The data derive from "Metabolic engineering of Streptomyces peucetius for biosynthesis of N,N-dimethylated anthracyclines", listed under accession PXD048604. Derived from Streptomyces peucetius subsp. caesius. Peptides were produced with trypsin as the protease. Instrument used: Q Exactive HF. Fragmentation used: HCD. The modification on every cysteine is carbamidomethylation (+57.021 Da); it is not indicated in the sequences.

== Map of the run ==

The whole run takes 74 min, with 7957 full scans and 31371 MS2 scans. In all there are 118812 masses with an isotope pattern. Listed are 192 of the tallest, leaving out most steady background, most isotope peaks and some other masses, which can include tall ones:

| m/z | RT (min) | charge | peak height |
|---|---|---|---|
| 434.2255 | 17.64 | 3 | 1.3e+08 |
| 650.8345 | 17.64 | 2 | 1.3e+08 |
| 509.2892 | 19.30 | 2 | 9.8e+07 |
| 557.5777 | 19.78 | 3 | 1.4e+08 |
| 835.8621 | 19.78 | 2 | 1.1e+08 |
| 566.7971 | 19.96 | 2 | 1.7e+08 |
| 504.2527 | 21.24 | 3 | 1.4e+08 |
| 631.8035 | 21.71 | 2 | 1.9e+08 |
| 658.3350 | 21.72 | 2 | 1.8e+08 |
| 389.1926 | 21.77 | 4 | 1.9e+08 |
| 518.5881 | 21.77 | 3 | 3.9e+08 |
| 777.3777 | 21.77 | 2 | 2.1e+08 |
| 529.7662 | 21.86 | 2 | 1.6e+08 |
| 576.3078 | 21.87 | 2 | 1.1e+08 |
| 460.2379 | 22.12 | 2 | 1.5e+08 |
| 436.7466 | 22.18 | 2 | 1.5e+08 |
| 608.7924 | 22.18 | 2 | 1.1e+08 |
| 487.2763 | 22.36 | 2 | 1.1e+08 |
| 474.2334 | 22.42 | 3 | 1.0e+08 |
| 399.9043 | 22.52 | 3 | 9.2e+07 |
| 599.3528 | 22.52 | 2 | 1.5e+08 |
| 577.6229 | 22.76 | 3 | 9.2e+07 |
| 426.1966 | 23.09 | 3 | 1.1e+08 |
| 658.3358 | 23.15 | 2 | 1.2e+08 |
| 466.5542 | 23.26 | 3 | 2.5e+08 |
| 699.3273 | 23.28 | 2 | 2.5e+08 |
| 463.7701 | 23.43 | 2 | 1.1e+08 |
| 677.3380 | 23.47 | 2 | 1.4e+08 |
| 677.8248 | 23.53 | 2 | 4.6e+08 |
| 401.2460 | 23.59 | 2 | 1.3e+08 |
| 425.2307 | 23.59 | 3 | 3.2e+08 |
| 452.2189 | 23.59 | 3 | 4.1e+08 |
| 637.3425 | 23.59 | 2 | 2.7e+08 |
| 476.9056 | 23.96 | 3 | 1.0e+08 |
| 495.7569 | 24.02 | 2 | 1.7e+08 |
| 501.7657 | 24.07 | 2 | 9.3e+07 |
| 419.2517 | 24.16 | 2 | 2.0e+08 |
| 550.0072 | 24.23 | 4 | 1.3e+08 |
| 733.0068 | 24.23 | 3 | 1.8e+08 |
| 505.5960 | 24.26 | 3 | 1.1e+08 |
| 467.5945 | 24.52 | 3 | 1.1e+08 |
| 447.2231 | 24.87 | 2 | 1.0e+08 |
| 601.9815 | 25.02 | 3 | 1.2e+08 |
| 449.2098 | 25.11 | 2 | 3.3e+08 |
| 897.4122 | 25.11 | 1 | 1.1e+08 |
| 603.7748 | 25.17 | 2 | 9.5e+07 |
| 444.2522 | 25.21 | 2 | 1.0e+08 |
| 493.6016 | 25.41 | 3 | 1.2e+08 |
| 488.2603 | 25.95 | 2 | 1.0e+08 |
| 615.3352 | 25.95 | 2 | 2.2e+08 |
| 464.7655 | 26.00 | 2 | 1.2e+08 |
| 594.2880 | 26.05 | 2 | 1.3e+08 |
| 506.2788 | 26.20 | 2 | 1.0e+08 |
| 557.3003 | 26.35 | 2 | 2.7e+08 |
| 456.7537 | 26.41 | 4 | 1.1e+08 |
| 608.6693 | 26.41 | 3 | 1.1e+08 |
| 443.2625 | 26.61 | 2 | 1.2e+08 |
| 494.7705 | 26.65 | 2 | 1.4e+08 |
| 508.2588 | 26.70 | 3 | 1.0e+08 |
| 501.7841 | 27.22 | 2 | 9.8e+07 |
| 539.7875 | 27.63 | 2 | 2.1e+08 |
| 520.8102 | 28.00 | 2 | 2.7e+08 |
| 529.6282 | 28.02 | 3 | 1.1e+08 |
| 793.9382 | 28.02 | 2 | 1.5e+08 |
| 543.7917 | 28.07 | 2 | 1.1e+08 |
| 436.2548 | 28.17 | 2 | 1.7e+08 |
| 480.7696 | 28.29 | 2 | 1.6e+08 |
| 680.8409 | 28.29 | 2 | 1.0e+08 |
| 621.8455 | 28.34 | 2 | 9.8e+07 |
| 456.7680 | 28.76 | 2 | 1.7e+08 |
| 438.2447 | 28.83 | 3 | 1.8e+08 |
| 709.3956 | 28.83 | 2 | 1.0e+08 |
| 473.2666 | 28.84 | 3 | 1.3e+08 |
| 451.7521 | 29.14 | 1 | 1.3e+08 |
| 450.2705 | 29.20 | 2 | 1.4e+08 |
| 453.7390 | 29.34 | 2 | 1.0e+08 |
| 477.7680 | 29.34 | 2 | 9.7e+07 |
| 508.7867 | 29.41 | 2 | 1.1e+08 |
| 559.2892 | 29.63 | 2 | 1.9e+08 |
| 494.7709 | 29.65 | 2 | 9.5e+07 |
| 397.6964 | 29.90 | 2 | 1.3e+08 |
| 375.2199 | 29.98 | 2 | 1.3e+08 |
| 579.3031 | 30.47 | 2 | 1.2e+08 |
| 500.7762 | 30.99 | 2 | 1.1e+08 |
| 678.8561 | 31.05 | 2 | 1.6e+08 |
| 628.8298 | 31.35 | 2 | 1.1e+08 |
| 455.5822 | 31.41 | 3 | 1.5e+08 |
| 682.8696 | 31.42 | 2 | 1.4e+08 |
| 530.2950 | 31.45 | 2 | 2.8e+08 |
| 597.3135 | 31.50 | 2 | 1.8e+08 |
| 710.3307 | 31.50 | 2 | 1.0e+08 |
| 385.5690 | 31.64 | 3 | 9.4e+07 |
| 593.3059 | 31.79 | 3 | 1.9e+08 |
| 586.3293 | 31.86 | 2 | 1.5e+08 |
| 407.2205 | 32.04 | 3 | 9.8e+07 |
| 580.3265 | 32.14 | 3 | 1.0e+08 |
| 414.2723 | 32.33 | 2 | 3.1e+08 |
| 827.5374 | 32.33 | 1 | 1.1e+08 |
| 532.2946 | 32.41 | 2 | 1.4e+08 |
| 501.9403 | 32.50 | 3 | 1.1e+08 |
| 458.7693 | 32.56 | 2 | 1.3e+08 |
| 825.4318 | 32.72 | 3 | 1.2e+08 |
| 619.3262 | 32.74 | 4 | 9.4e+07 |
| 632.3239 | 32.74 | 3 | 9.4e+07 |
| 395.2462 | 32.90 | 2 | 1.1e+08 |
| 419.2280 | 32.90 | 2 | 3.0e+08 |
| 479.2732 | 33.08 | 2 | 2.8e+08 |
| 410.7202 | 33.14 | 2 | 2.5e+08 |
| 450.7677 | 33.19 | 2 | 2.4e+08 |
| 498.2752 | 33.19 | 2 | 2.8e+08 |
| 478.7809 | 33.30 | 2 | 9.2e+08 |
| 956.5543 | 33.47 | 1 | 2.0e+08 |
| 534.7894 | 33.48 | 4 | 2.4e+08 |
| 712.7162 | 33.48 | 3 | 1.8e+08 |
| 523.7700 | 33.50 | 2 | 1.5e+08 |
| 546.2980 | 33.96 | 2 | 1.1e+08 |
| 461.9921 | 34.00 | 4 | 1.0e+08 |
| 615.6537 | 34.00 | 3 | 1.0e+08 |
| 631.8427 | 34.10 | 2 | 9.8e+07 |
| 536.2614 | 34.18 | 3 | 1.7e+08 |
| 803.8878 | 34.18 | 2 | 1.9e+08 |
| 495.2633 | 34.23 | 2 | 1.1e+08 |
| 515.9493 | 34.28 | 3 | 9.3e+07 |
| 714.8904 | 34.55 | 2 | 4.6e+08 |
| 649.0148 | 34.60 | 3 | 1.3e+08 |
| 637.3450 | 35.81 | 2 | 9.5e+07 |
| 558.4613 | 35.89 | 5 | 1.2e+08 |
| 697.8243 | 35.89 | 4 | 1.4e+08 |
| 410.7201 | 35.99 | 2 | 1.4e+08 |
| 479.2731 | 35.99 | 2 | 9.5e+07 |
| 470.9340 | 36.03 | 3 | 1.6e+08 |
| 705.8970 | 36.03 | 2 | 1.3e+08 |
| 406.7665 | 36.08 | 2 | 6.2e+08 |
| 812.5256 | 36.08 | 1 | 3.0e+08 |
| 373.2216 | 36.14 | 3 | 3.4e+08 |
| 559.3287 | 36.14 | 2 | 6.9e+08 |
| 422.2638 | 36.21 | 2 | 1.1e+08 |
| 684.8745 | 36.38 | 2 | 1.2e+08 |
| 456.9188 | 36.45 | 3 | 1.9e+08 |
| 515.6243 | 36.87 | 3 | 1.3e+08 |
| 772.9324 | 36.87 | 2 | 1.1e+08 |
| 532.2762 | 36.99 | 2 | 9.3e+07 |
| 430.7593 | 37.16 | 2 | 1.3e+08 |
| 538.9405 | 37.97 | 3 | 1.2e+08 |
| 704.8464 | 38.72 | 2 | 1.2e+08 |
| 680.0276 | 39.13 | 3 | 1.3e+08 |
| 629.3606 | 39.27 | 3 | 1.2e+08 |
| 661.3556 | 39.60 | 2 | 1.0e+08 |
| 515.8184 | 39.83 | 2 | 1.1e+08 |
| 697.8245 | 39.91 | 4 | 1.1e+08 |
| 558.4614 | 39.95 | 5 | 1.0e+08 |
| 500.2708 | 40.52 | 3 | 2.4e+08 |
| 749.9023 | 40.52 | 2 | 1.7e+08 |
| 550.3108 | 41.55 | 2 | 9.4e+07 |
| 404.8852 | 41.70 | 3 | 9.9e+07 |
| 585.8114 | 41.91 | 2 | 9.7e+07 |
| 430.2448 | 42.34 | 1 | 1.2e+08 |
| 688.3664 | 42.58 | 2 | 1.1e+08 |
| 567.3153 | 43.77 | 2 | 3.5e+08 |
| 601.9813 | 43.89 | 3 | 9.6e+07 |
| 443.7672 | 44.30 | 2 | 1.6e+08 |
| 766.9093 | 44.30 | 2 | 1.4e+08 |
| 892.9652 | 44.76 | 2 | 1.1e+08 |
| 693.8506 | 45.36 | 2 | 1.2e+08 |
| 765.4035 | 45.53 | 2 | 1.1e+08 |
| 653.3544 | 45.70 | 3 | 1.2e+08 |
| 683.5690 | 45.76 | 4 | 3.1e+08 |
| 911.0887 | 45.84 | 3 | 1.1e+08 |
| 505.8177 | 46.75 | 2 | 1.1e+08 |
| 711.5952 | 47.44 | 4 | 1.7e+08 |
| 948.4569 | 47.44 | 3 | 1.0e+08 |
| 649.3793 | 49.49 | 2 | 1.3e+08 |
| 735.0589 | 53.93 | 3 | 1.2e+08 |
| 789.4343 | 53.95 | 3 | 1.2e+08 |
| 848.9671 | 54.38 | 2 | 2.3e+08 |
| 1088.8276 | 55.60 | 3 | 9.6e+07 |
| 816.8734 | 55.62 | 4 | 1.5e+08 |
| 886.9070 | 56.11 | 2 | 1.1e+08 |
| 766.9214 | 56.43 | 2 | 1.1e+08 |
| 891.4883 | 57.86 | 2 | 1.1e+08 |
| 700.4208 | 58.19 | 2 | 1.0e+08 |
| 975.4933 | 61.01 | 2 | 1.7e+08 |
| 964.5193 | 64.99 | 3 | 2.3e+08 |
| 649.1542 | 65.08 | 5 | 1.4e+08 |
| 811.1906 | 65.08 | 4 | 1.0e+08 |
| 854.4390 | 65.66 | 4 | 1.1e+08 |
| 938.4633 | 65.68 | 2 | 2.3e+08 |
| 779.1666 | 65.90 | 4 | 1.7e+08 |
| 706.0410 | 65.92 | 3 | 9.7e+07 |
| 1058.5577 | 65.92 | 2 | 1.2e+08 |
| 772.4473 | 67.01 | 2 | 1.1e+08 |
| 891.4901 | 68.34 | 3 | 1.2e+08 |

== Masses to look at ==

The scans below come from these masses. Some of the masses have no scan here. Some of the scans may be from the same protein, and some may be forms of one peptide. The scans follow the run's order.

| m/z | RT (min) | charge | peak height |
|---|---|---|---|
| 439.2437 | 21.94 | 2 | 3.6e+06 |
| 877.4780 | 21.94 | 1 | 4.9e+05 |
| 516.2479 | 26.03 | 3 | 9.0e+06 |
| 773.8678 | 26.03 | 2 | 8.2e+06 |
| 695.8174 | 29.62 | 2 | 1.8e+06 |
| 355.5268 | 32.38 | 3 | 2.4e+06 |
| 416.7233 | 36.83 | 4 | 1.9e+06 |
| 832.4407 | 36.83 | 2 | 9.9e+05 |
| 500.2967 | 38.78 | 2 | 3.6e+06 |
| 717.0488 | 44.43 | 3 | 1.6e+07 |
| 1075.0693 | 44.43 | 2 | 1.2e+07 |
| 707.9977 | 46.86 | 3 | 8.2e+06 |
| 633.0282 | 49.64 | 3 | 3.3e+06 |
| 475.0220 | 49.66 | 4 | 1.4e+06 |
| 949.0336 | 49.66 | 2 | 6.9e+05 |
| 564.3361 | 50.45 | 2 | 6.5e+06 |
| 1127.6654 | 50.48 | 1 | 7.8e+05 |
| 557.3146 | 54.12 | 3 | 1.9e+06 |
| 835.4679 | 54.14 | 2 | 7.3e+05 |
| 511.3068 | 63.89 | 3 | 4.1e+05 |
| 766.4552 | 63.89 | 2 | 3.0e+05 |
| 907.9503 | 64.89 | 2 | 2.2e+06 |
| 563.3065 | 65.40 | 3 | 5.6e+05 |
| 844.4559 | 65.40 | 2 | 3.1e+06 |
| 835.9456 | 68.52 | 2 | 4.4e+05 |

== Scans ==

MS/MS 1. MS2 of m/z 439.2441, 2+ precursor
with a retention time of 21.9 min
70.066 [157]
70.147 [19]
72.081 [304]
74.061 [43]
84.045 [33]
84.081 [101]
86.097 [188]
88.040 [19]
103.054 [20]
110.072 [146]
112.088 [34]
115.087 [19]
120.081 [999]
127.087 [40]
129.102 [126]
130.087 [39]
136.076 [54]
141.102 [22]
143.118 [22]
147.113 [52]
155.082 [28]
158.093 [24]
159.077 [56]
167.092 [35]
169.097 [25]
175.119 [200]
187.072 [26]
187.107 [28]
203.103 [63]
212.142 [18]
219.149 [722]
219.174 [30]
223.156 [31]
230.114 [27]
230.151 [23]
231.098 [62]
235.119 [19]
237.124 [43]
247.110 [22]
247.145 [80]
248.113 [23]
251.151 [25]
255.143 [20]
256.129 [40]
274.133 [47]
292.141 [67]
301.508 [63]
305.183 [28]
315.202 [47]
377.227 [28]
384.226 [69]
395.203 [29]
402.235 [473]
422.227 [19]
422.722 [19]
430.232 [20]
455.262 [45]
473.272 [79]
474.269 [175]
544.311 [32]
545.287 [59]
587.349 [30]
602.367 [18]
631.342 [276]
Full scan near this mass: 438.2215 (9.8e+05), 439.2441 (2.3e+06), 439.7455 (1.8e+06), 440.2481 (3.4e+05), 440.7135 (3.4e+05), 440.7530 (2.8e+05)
Peak assignments:
- Imm-F, 120.081
- a2, 219.149
- y4, 402.235
- Imm-V, 72.081
- y7, 631.342
- Imm-P, 70.066
- y1-H2O, 129.102
- Imm-K-NH3, 84.081
- b2, 247.145
- y5, 473.272
- y4-H2O, 384.226
- int(SA), 159.077
- y1, 147.113
- y5-H2O, 455.262
- Imm-T, 74.061
- int(PG-CO), 127.087
- int(PGT), 256.129
- y1-NH3, 130.087
- y6, 544.311
- int(PG), 155.082
- int(VS), 187.107
- y3, 305.183
- int(SAA), 230.114
- int(AP), 169.097
- y2-H2O, 230.151
- int(AP-CO), 141.102
Top hit: FVSAAPGTK, 99%
From: proline dehydrogenase (OGH68_26090, A0ABY6IC61)

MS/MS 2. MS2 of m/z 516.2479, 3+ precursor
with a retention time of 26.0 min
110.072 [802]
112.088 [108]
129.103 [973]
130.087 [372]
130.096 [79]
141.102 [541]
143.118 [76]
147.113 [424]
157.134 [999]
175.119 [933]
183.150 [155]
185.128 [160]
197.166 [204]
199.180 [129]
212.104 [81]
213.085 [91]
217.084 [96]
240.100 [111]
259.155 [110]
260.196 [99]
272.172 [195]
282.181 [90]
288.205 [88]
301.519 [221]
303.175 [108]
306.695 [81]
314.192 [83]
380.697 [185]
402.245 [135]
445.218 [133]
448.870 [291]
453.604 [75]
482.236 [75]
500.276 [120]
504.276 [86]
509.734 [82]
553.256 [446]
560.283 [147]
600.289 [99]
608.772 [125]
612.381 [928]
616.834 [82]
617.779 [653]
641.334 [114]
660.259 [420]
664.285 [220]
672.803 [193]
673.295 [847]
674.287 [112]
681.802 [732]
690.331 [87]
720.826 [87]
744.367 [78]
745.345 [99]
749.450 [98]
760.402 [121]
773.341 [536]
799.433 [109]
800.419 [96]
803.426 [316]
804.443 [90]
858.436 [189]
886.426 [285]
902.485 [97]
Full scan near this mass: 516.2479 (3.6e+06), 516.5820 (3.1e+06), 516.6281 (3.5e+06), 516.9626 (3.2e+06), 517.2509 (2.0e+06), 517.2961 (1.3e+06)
Peak assignments:
- a2, 157.134
- y1, 175.119
- y10-NH3 2+, 673.295
- y10 2+, 681.802
- y9 2+, 617.779
- y8 2+, 553.256
- y10-H2O 2+, 672.803
- y5 2+, 380.697
- b2, 185.128
- y6 2+, 445.218
- y9-H2O 2+, 608.772
- y3-NH3, 500.276
- y3 2+, 259.155
- Imm-R-NH3, 112.088
- y2-NH3, 314.192
- y7 2+, 509.734
Top hit: ALQESEENEWRR, 99%
From: DUF349 domain-containing protein (OGH68_06205, A0ABY6I2P8)

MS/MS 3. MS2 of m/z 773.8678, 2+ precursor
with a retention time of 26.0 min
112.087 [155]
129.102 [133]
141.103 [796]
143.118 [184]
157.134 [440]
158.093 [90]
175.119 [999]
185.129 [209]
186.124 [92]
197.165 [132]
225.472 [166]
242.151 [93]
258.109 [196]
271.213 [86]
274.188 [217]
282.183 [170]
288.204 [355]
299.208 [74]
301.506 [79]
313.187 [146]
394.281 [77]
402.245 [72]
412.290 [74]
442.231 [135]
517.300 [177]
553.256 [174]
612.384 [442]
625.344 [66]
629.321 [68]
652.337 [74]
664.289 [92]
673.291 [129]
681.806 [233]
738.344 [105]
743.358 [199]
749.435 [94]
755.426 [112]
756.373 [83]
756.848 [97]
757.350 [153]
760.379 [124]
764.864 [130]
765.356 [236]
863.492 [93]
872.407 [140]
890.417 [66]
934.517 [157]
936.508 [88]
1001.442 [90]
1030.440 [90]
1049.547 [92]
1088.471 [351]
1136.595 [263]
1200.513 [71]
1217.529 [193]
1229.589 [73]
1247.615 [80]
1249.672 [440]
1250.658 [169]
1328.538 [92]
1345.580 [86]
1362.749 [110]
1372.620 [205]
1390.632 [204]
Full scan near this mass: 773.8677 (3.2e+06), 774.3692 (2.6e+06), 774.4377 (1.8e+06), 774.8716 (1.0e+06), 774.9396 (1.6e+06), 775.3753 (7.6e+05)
The same neutral mass as scan 2, at another charge and at about the same time. Recurring here: that scan's b2, y1, y8 2+ and y10 2+.
Peak assignments:
- y1, 175.119
- a2, 157.134
- y8-NH3, 1088.471
- p-NH3 2+, 765.356
- y10 2+, 681.806
- b2, 185.129
- b11, 1372.620
- y5-NH3, 743.358
- int(QE), 258.109
- y9-NH3, 1217.529
- y3, 517.300
- y8 2+, 553.256
- Imm-R-NH3, 112.087
- b3, 313.187
- y6-NH3, 872.407
- b4, 442.231
- p-H2O 2+, 764.864
- y10-NH3 2+, 673.291
- y5, 760.379
- y11 2+, 738.344
- int(LQ), 242.151
- b9, 1030.440
- y1-NH3, 158.093
- y7-NH3, 1001.442
- y10-NH3, 1345.580
- y4-NH3, 629.321
Top hit: ALQESEENEWRR, 99%
From: DUF349 domain-containing protein (OGH68_06205, A0ABY6I2P8)

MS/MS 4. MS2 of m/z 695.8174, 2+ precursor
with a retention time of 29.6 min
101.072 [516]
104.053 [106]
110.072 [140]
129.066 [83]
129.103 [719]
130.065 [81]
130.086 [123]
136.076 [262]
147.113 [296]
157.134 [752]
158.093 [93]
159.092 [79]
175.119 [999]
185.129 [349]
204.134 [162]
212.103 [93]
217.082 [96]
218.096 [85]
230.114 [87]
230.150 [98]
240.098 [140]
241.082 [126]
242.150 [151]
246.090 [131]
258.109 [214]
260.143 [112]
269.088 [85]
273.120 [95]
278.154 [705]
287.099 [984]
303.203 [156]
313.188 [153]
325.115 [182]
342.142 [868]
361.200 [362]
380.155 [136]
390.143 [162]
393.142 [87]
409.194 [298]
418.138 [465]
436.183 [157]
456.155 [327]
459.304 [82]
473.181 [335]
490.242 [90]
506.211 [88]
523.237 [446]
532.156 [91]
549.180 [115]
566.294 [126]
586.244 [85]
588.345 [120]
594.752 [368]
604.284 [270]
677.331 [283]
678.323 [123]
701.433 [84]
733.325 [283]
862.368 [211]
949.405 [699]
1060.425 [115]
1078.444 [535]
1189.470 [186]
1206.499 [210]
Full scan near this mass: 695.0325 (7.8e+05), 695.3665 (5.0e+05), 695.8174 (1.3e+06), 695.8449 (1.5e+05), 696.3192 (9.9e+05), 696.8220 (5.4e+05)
Relative to scan 3, the neutral mass is about 156.10 Da lighter. The peaks in common include scan 3's b2, b3 and y1. Moved by the same mass: scan 3's y3 to 361.200 (y2 here), y5 to 604.284 (y4 here).
Peak assignments:
- y1, 175.119
- a2, 157.134
- y7, 949.405
- y8, 1078.444
- Imm-Q, 101.072
- y9-H2O 2+, 594.752
- y2, 361.200
- b2, 185.129
- y5, 733.325
- y4, 604.284
- y6, 862.368
- y9, 1206.499
- y9-NH3, 1189.470
- b3, 313.188
- y8-H2O, 1060.425
- y1-NH3, 158.093
- y3, 490.242
- Imm-W, 159.092
Top hit: ALQESEENEWR, 99%
From: DUF349 domain-containing protein (OGH68_06205, A0ABY6I2P8)

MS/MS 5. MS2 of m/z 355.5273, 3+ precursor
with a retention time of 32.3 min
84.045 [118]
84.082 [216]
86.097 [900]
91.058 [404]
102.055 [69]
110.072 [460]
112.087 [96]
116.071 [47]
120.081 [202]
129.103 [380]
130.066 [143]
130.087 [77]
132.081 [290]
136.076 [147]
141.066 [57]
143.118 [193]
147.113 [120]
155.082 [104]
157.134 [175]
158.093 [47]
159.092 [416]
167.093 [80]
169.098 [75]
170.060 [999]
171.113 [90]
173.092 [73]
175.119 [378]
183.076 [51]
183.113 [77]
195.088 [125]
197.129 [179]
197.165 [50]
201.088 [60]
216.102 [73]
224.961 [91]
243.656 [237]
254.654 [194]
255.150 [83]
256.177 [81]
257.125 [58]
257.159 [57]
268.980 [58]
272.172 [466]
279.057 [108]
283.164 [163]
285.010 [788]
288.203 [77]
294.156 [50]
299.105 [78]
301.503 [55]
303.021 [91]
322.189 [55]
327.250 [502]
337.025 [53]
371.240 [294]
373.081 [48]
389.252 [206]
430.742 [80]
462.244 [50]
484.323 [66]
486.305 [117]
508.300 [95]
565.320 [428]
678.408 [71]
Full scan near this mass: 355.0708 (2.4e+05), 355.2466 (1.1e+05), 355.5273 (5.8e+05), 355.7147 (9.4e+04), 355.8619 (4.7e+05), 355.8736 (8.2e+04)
Peak assignments:
- Imm-L/I, 86.097
- y2, 272.172
- Imm-H, 110.072
- y5, 565.320
- Imm-W, 159.092
- y1, 175.119
- y3, 371.240
- y4 2+, 254.654
- y5 2+, 283.164
- Imm-E-H2O, 84.045
- Imm-R-NH3, 112.087
- y4, 508.300
- y8-H2O 2+, 430.742
- y6, 678.408
- Imm-E, 102.055
- int(GHV), 294.156
- y1-NH3, 158.093
Top hit: WEAIGHVPR, 99%
From: DUF349 domain-containing protein (OGH68_06205, A0ABY6I2P8)

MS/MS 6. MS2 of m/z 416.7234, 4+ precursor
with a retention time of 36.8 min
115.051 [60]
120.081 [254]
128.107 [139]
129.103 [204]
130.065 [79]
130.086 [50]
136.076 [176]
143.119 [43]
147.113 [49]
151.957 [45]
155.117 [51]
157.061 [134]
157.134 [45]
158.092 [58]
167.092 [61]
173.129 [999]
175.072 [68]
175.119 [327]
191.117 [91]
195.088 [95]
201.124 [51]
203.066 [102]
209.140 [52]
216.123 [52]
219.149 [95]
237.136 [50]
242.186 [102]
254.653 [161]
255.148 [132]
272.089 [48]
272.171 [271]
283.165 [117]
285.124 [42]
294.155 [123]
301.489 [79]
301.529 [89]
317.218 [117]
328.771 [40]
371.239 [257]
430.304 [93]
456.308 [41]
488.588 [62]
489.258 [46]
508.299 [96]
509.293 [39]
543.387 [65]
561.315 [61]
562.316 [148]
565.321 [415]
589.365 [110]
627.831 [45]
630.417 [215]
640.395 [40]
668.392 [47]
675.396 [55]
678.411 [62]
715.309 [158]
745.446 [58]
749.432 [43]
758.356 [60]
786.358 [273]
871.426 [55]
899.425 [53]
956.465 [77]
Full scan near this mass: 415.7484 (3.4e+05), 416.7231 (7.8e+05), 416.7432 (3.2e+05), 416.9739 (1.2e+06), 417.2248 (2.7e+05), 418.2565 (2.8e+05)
Peak assignments:
- a2, 173.129
- y5, 565.321
- y1, 175.119
- y2, 272.171
- y3, 371.239
- y4 2+, 254.653
- y2-NH3, 255.148
- int(GHV), 294.155
- y5 2+, 283.165
- y4, 508.299
- int(GH), 195.088
- y6, 678.411
- y12 3+, 488.588
- int(GH-CO), 167.092
- y1-NH3, 158.092
- int(HV-CO), 209.140
- b2, 201.124
- int(HV), 237.136
- y7, 749.432
Top hit: SINERWEAIGHVPR, 50%; or SLNERWEAIGHVPR, 50%
From: DUF349 domain-containing protein (OGH68_06205, A0ABY6I2P8)
Apparently also in the isolation window: SDSLIGLK [z=2] - y1 147.113, b2 203.066, y3 317.218, y4 430.304, y5 543.387, y6 630.417, y7 745.446

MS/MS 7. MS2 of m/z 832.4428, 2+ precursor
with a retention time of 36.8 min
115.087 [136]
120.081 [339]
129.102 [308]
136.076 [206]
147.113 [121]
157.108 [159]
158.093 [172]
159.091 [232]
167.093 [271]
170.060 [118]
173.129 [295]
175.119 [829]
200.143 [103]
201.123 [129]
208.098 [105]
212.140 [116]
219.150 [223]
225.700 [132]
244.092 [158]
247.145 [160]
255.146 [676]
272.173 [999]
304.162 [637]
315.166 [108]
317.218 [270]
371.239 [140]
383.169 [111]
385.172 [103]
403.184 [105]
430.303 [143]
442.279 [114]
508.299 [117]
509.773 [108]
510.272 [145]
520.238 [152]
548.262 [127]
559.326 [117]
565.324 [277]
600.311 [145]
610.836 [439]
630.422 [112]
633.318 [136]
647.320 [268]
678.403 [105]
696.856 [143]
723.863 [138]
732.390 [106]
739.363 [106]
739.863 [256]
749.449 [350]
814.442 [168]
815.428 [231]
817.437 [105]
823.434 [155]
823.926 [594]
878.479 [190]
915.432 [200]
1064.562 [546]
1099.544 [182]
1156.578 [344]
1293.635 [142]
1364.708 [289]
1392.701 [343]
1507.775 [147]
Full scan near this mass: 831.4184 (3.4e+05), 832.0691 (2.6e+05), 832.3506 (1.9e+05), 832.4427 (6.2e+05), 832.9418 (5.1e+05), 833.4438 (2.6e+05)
Peak assignments:
- y2, 272.173
- y1, 175.119
- y2-NH3, 255.146
- p-NH3 2+, 823.926
- y9, 1064.562
- y10 2+, 610.836
- y7, 749.449
- b10, 1156.578
- b12, 1392.701
- a2, 173.129
- a12, 1364.708
- y5, 565.324
- b11 2+, 647.320
- Imm-W, 159.091
- b7, 915.432
- y8, 878.479
- b9, 1099.544
- y1-NH3, 158.093
- y1-H2O, 157.108
- int(NE), 244.092
- p-H2O 2+, 823.434
- b5, 600.311
- b12 2+, 696.856
- b11, 1293.635
- y3, 371.239
- y12-NH3 2+, 723.863
- b2, 201.123
- y4, 508.299
- b3, 315.166
- y6, 678.403
Top hit: SINERWEAIGHVPR, 50%; or SLNERWEAIGHVPR, 50%
From: DUF349 domain-containing protein (OGH68_06205, A0ABY6I2P8)

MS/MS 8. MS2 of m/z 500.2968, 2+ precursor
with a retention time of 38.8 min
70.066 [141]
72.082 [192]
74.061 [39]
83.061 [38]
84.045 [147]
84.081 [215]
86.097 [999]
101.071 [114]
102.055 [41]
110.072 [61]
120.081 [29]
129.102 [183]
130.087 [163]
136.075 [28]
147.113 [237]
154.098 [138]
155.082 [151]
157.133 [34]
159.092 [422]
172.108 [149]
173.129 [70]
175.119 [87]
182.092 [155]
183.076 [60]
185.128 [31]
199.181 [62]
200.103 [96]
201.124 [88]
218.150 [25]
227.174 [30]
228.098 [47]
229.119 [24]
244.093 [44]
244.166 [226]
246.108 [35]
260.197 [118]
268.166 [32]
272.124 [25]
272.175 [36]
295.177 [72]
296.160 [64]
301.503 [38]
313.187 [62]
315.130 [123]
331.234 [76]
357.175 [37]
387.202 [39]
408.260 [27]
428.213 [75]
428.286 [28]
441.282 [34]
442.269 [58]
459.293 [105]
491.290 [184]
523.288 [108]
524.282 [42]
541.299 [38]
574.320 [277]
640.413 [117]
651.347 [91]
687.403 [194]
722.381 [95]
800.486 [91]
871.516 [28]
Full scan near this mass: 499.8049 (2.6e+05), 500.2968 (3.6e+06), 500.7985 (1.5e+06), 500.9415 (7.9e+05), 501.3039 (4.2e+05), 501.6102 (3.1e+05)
Peak assignments:
- Imm-L/I, 86.097
- y5, 574.320
- y1, 147.113
- Imm-K-NH3, 84.081
- y6, 687.403
- p-H2O 2+, 491.290
- y1-H2O, 129.102
- y1-NH3, 130.087
- b2-H2O, 182.092
- a2, 172.108
- Imm-Q-NH3, 84.045
- int(DQA), 315.130
- y2, 260.197
- a1, 101.071
- b5-H2O, 523.288
- y4, 459.293
- b2, 200.103
- b7-H2O, 722.381
- y7, 800.486
- b6-H2O, 651.347
- int(LD-CO), 201.124
- y3, 331.234
- int(LDQA), 428.213
- b3-H2O, 295.177
- b3-NH3, 296.160
- b3, 313.187
- int(LL-CO), 199.181
- b2-NH3, 183.076
- y4-NH3, 442.269
- int(DQ), 244.093
- b5, 541.299
- int(LDQ), 357.175
- y4-H2O, 441.282
- int(AL-CO), 157.133
- int(AL), 185.128
- int(LL), 227.174
- b4-H2O, 408.260
- int(LD), 229.119
Top hit: QALLDQALK, 99%
From: DUF349 domain-containing protein (OGH68_06205, A0ABY6I2P8)

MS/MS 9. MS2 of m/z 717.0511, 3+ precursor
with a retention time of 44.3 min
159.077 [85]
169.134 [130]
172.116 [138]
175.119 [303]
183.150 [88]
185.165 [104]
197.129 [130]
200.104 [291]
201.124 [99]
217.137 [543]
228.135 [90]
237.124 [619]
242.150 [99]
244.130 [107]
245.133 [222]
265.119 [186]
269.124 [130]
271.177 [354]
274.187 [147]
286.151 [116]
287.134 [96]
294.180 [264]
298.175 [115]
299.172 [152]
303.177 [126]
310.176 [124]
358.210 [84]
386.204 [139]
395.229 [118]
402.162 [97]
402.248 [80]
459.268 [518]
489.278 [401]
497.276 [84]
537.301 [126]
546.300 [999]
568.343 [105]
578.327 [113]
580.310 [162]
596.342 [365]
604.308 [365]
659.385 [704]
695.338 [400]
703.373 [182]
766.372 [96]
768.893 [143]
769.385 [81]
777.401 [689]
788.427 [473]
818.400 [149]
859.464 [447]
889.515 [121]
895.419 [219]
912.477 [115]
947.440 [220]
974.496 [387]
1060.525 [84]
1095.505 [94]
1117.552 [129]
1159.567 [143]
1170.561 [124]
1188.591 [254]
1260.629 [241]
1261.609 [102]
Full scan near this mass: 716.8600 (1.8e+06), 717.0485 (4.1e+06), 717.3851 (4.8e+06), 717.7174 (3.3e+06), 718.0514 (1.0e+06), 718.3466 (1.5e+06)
Peak assignments:
- y5, 546.300
- y6, 659.385
- y15 2+, 777.401
- y4, 459.268
- y7, 788.427
- y8, 859.464
- y9, 974.496
- b7, 596.342
- a4, 271.177
- y1, 175.119
- b3, 200.104
- int(PPV), 294.180
- y12, 1260.629
- int(PPVTGQ), 580.310
- b4, 299.172
- y11, 1159.567
- y15-NH3 2+, 768.893
- b5, 386.204
- int(PV), 197.129
- int(TGQ-H2O), 269.124
- int(PV-CO), 169.134
- y2, 303.177
- b10, 889.515
- int(SPLP), 395.229
- y2-NH3, 286.151
- int(SPL), 298.175
- b7-H2O, 578.327
- int(GVS), 244.130
- a7, 568.343
- int(VT), 201.124
- int(TGQD), 402.162
- int(TGQ), 287.134
- int(VQ), 228.135
- int(TG), 159.077
- a5, 358.210
- y3, 402.248
Top hit: AAGVSPLPPVTGQDAEISGVQR, 99%

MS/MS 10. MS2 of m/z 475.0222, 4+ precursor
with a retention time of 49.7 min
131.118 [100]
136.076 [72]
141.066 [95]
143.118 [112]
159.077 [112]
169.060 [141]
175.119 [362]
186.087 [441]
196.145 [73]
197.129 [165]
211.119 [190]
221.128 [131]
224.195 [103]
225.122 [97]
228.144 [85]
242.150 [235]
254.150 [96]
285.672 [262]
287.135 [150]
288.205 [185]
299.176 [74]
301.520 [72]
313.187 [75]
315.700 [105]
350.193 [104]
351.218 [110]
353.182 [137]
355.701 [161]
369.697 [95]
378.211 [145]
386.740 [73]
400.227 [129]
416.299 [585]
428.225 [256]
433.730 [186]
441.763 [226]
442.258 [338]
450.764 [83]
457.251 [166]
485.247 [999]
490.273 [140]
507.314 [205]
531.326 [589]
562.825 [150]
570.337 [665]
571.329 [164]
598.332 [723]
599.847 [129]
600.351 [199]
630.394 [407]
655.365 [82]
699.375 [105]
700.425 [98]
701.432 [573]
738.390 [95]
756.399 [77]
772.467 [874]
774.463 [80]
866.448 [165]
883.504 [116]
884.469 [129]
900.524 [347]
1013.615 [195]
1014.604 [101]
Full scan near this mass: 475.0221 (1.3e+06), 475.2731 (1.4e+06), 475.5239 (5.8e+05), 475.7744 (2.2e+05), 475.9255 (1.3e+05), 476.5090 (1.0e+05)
Peak assignments:
- b5, 485.247
- y7, 772.467
- b6, 598.332
- a6, 570.337
- y4, 531.326
- y3, 416.299
- y6, 701.432
- int(GQ), 186.087
- y5, 630.394
- y1, 175.119
- y8, 900.524
- y8-NH3 2+, 442.258
- b4, 428.225
- int(QL), 242.150
- y8-H2O 2+, 441.763
- y9 2+, 507.314
- y9, 1013.615
- b2-NH3, 211.119
- b9-H2O 2+, 433.730
- y2, 288.205
- a5, 457.251
- b9-H2O, 866.448
- y10 2+, 571.329
- y10-NH3 2+, 562.825
- int(TGQ), 287.135
- b10-H2O 2+, 490.273
- y11 2+, 599.847
- b9, 884.469
- a4, 400.227
- y8-NH3, 883.504
- int(TG), 159.077
- y6 2+, 351.218
- y5 2+, 315.700
- b7, 699.375
- b7 2+, 350.193
- b8-H2O, 738.390
- b8-H2O 2+, 369.697
- int(TG-H2O), 141.066
- b2, 228.144
- y8 2+, 450.764
- b8, 756.399
- int(LQA), 313.187
- y7 2+, 386.740
Top hit: ARAEGLTGQLQAAVDKLR, 99%
From: DUF349 domain-containing protein (OGH68_06205, A0ABY6I2P8)

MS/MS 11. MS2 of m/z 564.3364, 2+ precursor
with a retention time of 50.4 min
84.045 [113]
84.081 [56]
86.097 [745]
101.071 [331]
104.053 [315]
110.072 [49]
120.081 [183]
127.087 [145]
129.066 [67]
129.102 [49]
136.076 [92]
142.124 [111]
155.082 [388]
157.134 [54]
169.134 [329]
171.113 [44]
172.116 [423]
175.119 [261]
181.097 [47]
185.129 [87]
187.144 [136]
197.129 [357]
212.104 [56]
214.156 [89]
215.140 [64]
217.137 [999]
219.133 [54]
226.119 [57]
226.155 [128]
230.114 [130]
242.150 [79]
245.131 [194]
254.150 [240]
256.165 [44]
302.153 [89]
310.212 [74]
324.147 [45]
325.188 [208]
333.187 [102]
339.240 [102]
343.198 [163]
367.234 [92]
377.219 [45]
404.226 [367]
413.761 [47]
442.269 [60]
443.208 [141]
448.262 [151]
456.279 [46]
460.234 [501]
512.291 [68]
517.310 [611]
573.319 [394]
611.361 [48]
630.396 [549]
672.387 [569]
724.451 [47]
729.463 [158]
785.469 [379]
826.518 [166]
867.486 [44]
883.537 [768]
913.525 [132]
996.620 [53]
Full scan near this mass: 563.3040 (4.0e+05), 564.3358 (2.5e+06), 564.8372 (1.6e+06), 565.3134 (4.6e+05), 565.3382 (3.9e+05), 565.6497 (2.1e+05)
Peak assignments:
- a2, 217.137
- y9, 883.537
- Imm-L/I, 86.097
- y5, 517.310
- y6, 630.396
- int(GP), 155.082
- y4, 404.226
- int(PV), 197.129
- int(PV-CO), 169.134
- Imm-M, 104.053
- y1, 175.119
- int(GPV), 254.150
- b2, 245.131
- y8, 826.518
- int(LAAS), 343.198
- y7, 729.463
- int(GP-CO), 127.087
- int(AAS), 230.114
- y3, 333.187
- int(LGPV), 367.234
- b3, 302.153
- int(LA), 185.129
- int(PVI), 310.212
- y9 2+, 442.269
- int(AAS-H2O), 212.104
- int(LA-CO), 157.134
- y10, 996.620
- b6, 611.361
- y8 2+, 413.761
- b7, 724.451
- int(LAA), 256.165
- int(LG), 171.113
Top hit: MLGPVILAASR, 99%
From: proline dehydrogenase (OGH68_26090, A0ABY6IC61)

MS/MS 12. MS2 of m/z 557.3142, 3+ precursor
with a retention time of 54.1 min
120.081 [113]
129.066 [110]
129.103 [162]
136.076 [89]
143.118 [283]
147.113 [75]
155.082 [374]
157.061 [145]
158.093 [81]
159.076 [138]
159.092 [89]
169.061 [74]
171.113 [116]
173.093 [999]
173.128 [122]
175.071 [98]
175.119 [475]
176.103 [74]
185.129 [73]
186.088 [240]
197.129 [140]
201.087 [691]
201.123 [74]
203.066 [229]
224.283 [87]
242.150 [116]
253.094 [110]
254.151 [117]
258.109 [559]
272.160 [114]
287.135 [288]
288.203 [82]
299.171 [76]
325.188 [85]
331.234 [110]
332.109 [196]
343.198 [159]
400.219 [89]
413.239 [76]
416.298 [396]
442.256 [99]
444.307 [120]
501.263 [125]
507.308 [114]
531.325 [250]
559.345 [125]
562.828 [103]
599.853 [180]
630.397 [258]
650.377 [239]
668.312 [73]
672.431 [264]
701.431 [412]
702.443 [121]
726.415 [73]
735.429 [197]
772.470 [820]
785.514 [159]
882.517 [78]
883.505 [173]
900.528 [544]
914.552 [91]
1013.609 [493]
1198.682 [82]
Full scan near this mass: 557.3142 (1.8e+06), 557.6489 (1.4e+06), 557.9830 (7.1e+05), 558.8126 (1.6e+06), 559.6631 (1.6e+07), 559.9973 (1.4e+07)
Compared with scan 10, this peptide measures about 227.14 Da lighter. The peaks in common include that scan's y4, y5, y6, y7, y8, y9, y9 2+ and y11 2+. Moved by the same mass: scan 10's b4 to 201.087 (b2 here), b5 to 258.109 (b3 here).
Peak assignments:
- a2, 173.093
- y7, 772.470
- b2, 201.087
- b3, 258.109
- y8, 900.528
- y9, 1013.609
- y1, 175.119
- y6, 701.431
- y3, 416.298
- int(TGQ), 287.135
- int(GL-CO), 143.118
- y5, 630.397
- y4, 531.325
- int(GQ), 186.088
- y12 2+, 650.377
- y14 2+, 735.429
- y11 2+, 599.853
- y8-NH3, 883.505
- int(VDK), 343.198
- int(TG), 159.076
- int(GLT-H2O), 254.151
- int(GL), 171.113
- int(QL), 242.150
- int(GLT), 272.160
- y9 2+, 507.308
- y10-NH3 2+, 562.828
- y8-NH3 2+, 442.256
- int(LTGQ), 400.219
- y2, 288.203
- y11, 1198.682
- y1-NH3, 158.093
- y8-H2O, 882.517
- int(GQL), 299.171
- y14-H2O 2+, 726.415
Top hit: AEGLTGQLQAAVDKLR, 99%
From: DUF349 domain-containing protein (OGH68_06205, A0ABY6I2P8)

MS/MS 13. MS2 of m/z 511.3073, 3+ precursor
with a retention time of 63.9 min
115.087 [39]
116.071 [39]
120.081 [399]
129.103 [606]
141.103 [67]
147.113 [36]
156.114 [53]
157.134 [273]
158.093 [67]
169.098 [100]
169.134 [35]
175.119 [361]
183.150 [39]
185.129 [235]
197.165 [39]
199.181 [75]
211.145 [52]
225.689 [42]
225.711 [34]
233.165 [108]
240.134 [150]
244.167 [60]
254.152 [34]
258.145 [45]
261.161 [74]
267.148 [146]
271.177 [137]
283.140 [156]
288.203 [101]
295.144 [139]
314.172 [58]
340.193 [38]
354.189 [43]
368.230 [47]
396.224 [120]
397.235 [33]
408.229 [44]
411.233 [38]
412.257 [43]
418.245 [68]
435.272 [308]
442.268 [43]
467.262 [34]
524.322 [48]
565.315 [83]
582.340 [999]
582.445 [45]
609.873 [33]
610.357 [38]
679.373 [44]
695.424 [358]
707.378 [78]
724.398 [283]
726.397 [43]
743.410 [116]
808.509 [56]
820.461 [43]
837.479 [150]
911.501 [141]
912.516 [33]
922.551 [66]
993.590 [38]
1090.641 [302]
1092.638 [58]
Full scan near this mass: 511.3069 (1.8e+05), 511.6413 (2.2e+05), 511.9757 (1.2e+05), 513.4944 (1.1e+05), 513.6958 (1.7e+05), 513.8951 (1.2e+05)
Peak assignments:
- y4, 582.340
- Imm-F, 120.081
- y1, 175.119
- y5, 695.424
- y3, 435.272
- y9, 1090.641
- b7, 724.398
- a2, 157.134
- b2, 185.129
- int(PAN), 283.140
- int(EK-H2O), 240.134
- b8, 837.479
- int(FF-CO), 267.148
- int(FF), 295.144
- y2-NH3, 271.177
- int(PANL), 396.224
- y2, 288.203
- int(PA), 169.098
- y4-NH3, 565.315
- b7-NH3, 707.378
- b5-H2O 2+, 261.161
- y3-NH3, 418.245
- y1-NH3, 158.093
- int(PA-CO), 141.103
- y7, 922.551
- b3, 314.172
- y6, 808.509
- int(EK), 258.145
- int(LFF), 408.229
- int(ANLL), 412.257
- b7-NH3 2+, 354.189
- b4, 442.268
- b8-NH3, 820.461
- y8, 993.590
- int(KPAN), 411.233
- b6, 610.357
- y10 2+, 609.873
Top hit: LAEKPANLLFFLR, 99%
From: proline dehydrogenase (OGH68_26090, A0ABY6IC61)

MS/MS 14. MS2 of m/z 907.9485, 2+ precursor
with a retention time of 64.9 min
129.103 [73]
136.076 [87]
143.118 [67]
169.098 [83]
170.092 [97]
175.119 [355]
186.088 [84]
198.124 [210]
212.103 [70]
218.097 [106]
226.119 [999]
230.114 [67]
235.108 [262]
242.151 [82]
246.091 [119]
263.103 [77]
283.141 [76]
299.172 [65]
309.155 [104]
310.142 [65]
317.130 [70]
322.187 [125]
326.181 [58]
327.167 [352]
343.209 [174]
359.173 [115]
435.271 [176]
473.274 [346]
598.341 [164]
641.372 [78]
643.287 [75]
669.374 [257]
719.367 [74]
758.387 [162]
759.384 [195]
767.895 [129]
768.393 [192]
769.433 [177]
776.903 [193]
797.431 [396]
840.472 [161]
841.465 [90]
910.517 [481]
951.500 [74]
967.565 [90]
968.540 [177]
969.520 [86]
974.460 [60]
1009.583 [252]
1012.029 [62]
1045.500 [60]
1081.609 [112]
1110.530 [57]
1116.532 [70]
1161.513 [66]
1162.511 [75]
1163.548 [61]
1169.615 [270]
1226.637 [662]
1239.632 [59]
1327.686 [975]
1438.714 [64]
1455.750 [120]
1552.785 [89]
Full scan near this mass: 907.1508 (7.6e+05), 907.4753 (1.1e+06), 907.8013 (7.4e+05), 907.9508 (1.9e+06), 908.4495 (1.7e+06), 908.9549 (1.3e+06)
Peak assignments:
- int(PQ), 226.119
- y11, 1327.686
- y10, 1226.637
- y7, 910.517
- y6, 797.431
- y1, 175.119
- int(PQT), 327.167
- y9, 1169.615
- a2, 235.108
- y5, 669.374
- y8, 1009.583
- int(PQ-CO), 198.124
- y13 2+, 776.903
- y13-NH3 2+, 768.393
- y3, 435.271
- y4, 598.341
- y13-H2O 2+, 767.895
- y2, 322.187
- y12, 1455.750
- int(PQT-H2O), 309.155
- y13, 1552.785
- Imm-Y, 136.076
- int(IQ), 242.151
- b2, 263.103
- int(PQTGCV), 643.287
- y12-H2O 2+, 719.367
- int(GCV), 317.130
- int(QT-H2O), 212.103
- int(QT), 230.114
- y12-NH3, 1438.714
Top hit: DFPQTGCVIQAYLFR, 99%
From: proline dehydrogenase (OGH68_26090, A0ABY6IC61)

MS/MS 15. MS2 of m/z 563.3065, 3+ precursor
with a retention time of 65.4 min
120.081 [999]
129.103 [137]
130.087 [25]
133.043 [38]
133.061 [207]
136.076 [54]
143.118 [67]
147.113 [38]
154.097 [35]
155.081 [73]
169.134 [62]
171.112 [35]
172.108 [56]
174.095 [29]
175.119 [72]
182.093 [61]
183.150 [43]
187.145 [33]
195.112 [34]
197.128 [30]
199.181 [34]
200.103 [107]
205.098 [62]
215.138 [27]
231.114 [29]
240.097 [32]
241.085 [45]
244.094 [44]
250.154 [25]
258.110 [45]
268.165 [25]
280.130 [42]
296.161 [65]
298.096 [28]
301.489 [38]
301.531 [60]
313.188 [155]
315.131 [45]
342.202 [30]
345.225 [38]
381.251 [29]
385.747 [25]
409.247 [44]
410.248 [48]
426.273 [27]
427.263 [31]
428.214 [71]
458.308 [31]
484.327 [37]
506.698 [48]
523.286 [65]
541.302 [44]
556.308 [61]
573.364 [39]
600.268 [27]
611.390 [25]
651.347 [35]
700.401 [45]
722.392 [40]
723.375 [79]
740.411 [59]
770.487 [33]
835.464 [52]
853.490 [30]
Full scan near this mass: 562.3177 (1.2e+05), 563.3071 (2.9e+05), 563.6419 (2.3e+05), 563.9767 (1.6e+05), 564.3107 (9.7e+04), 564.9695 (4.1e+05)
Against scan 8, the neutral mass is about 688.32 Da heavier. The peaks in common include scan 8's b2, b3 and b5.
Peak assignments:
- Imm-F, 120.081
- y2, 133.061
- b3, 313.188
- b2, 200.103
- b7-NH3, 723.375
- int(LDQA), 428.214
- int(GL-CO), 143.118
- b5-H2O, 523.286
- b3-NH3, 296.161
- int(FG), 205.098
- b2-H2O, 182.093
- a2, 172.108
- b8-H2O, 835.464
- int(DQA), 315.131
- int(QE), 258.110
- b5, 541.302
- b4-NH3, 409.247
- int(DQ), 244.094
- y3, 280.130
- b7-H2O, 722.392
- int(GL), 171.112
- b6-H2O, 651.347
- int(QE-H2O), 240.097
- int(LLD), 342.202
- b4, 426.273
Top hit: QALLDQALKGLQEFGG, 90%
From: DUF349 domain-containing protein (OGH68_06205, A0ABY6I2P8)

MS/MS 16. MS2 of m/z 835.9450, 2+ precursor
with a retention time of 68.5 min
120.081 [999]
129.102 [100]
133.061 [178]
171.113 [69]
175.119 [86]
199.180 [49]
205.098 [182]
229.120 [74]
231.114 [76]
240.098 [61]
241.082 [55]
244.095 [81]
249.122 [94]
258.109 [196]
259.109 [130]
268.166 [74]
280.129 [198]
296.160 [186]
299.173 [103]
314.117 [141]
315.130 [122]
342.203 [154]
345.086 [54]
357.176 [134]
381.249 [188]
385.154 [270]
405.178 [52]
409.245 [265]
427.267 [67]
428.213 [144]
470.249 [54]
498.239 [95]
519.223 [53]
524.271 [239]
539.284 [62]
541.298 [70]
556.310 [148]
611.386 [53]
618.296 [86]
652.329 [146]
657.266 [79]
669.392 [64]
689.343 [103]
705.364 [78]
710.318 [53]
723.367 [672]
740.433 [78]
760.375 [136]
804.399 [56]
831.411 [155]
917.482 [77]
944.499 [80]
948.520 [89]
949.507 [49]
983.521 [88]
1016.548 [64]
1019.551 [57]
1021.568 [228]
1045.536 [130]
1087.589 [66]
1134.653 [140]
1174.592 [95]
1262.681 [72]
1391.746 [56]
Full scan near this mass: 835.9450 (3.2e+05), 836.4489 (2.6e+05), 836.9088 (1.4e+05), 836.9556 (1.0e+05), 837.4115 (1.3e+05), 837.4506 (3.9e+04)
Relative to scan 15, this peptide measures about 17.02 Da lighter. Recurring here: scan 15's y2 and y3. Moved by the same mass: that scan's b3 to 296.160, b4 to 409.245, b5 to 524.271.
Peak assignments:
- Imm-F, 120.081
- b7, 723.367
- b4, 409.245
- b5, 524.271
- b10, 1021.568
- y3, 280.129
- int(QE), 258.109
- a4, 381.249
- b3, 296.160
- int(FG), 205.098
- y2, 133.061
- int(LLD), 342.203
- b6, 652.329
- int(LDQA), 428.213
- b11, 1134.653
- int(LDQ), 357.176
- int(DQA), 315.130
- int(GLQ), 299.173
- y9, 948.520
- int(DQ), 244.095
- b7-H2O, 705.364
- int(LD), 229.120
- a3, 268.166
- int(GL), 171.113
- int(KGLQ), 427.267
- int(QE-H2O), 240.098
- y10, 1019.551
- b13, 1391.746
- y5-H2O, 519.223
- int(QEF), 405.178
Top hit: (-17.03)-QALLDQALKGLQEFGG, 99%
From: DUF349 domain-containing protein (OGH68_06205, A0ABY6I2P8)

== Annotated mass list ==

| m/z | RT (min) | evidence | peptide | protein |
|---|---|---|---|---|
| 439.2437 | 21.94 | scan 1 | FVSAAPGTK | proline dehydrogenase (A0ABY6IC61) |
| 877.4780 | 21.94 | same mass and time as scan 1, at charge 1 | FVSAAPGTK | proline dehydrogenase (A0ABY6IC61) |
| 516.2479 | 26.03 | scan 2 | ALQESEENEWRR | DUF349 domain-containing protein (A0ABY6I2P8) |
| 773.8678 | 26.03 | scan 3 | ALQESEENEWRR | DUF349 domain-containing protein (A0ABY6I2P8) |
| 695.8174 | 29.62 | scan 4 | ALQESEENEWR | DUF349 domain-containing protein (A0ABY6I2P8) |
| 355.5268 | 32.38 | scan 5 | WEAIGHVPR | DUF349 domain-containing protein (A0ABY6I2P8) |
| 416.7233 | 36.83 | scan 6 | SINERWEAIGHVPR (I or L uncertain) | DUF349 domain-containing protein (A0ABY6I2P8) |
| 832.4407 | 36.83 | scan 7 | SINERWEAIGHVPR (I or L uncertain) | DUF349 domain-containing protein (A0ABY6I2P8) |
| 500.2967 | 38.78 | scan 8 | QALLDQALK | DUF349 domain-containing protein (A0ABY6I2P8) |
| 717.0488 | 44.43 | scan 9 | AAGVSPLPPVTGQDAEISGVQR | - |
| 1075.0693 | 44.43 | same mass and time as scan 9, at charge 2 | AAGVSPLPPVTGQDAEISGVQR | - |
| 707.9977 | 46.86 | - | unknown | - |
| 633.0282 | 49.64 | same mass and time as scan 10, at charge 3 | ARAEGLTGQLQAAVDKLR | DUF349 domain-containing protein (A0ABY6I2P8) |
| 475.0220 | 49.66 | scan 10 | ARAEGLTGQLQAAVDKLR | DUF349 domain-containing protein (A0ABY6I2P8) |
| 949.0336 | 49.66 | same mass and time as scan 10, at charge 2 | ARAEGLTGQLQAAVDKLR | DUF349 domain-containing protein (A0ABY6I2P8) |
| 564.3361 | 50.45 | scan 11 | MLGPVILAASR | proline dehydrogenase (A0ABY6IC61) |
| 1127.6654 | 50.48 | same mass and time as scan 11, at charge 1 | MLGPVILAASR | proline dehydrogenase (A0ABY6IC61) |
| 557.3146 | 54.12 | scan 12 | AEGLTGQLQAAVDKLR | DUF349 domain-containing protein (A0ABY6I2P8) |
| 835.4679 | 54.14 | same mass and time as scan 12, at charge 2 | AEGLTGQLQAAVDKLR | DUF349 domain-containing protein (A0ABY6I2P8) |
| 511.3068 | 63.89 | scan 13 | LAEKPANLLFFLR | proline dehydrogenase (A0ABY6IC61) |
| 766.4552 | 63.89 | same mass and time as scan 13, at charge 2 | LAEKPANLLFFLR | proline dehydrogenase (A0ABY6IC61) |
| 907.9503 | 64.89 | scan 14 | DFPQTGCVIQAYLFR | proline dehydrogenase (A0ABY6IC61) |
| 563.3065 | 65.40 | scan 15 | QALLDQALKGLQEFGG | DUF349 domain-containing protein (A0ABY6I2P8) |
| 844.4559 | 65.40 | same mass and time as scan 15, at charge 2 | QALLDQALKGLQEFGG | DUF349 domain-containing protein (A0ABY6I2P8) |
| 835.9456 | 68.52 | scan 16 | (-17.03)-QALLDQALKGLQEFGG | DUF349 domain-containing protein (A0ABY6I2P8) |

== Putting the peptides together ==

- Scans 1, 11, 13 and 14: 4 peptides of proline dehydrogenase (OGH68_26090, A0ABY6IC61). These scans cover residues 1-11, 18-26, 172-186 and 308-320 of its 326 residues.
- Scans 2, 3, 4, 5, 6, 7, 8, 10, 12, 15 and 16: 8 peptides of DUF349 domain-containing protein (OGH68_06205, A0ABY6I2P8). These scans cover residues 304-317, 333-344, 351-368 and 394-409 of its 409 residues.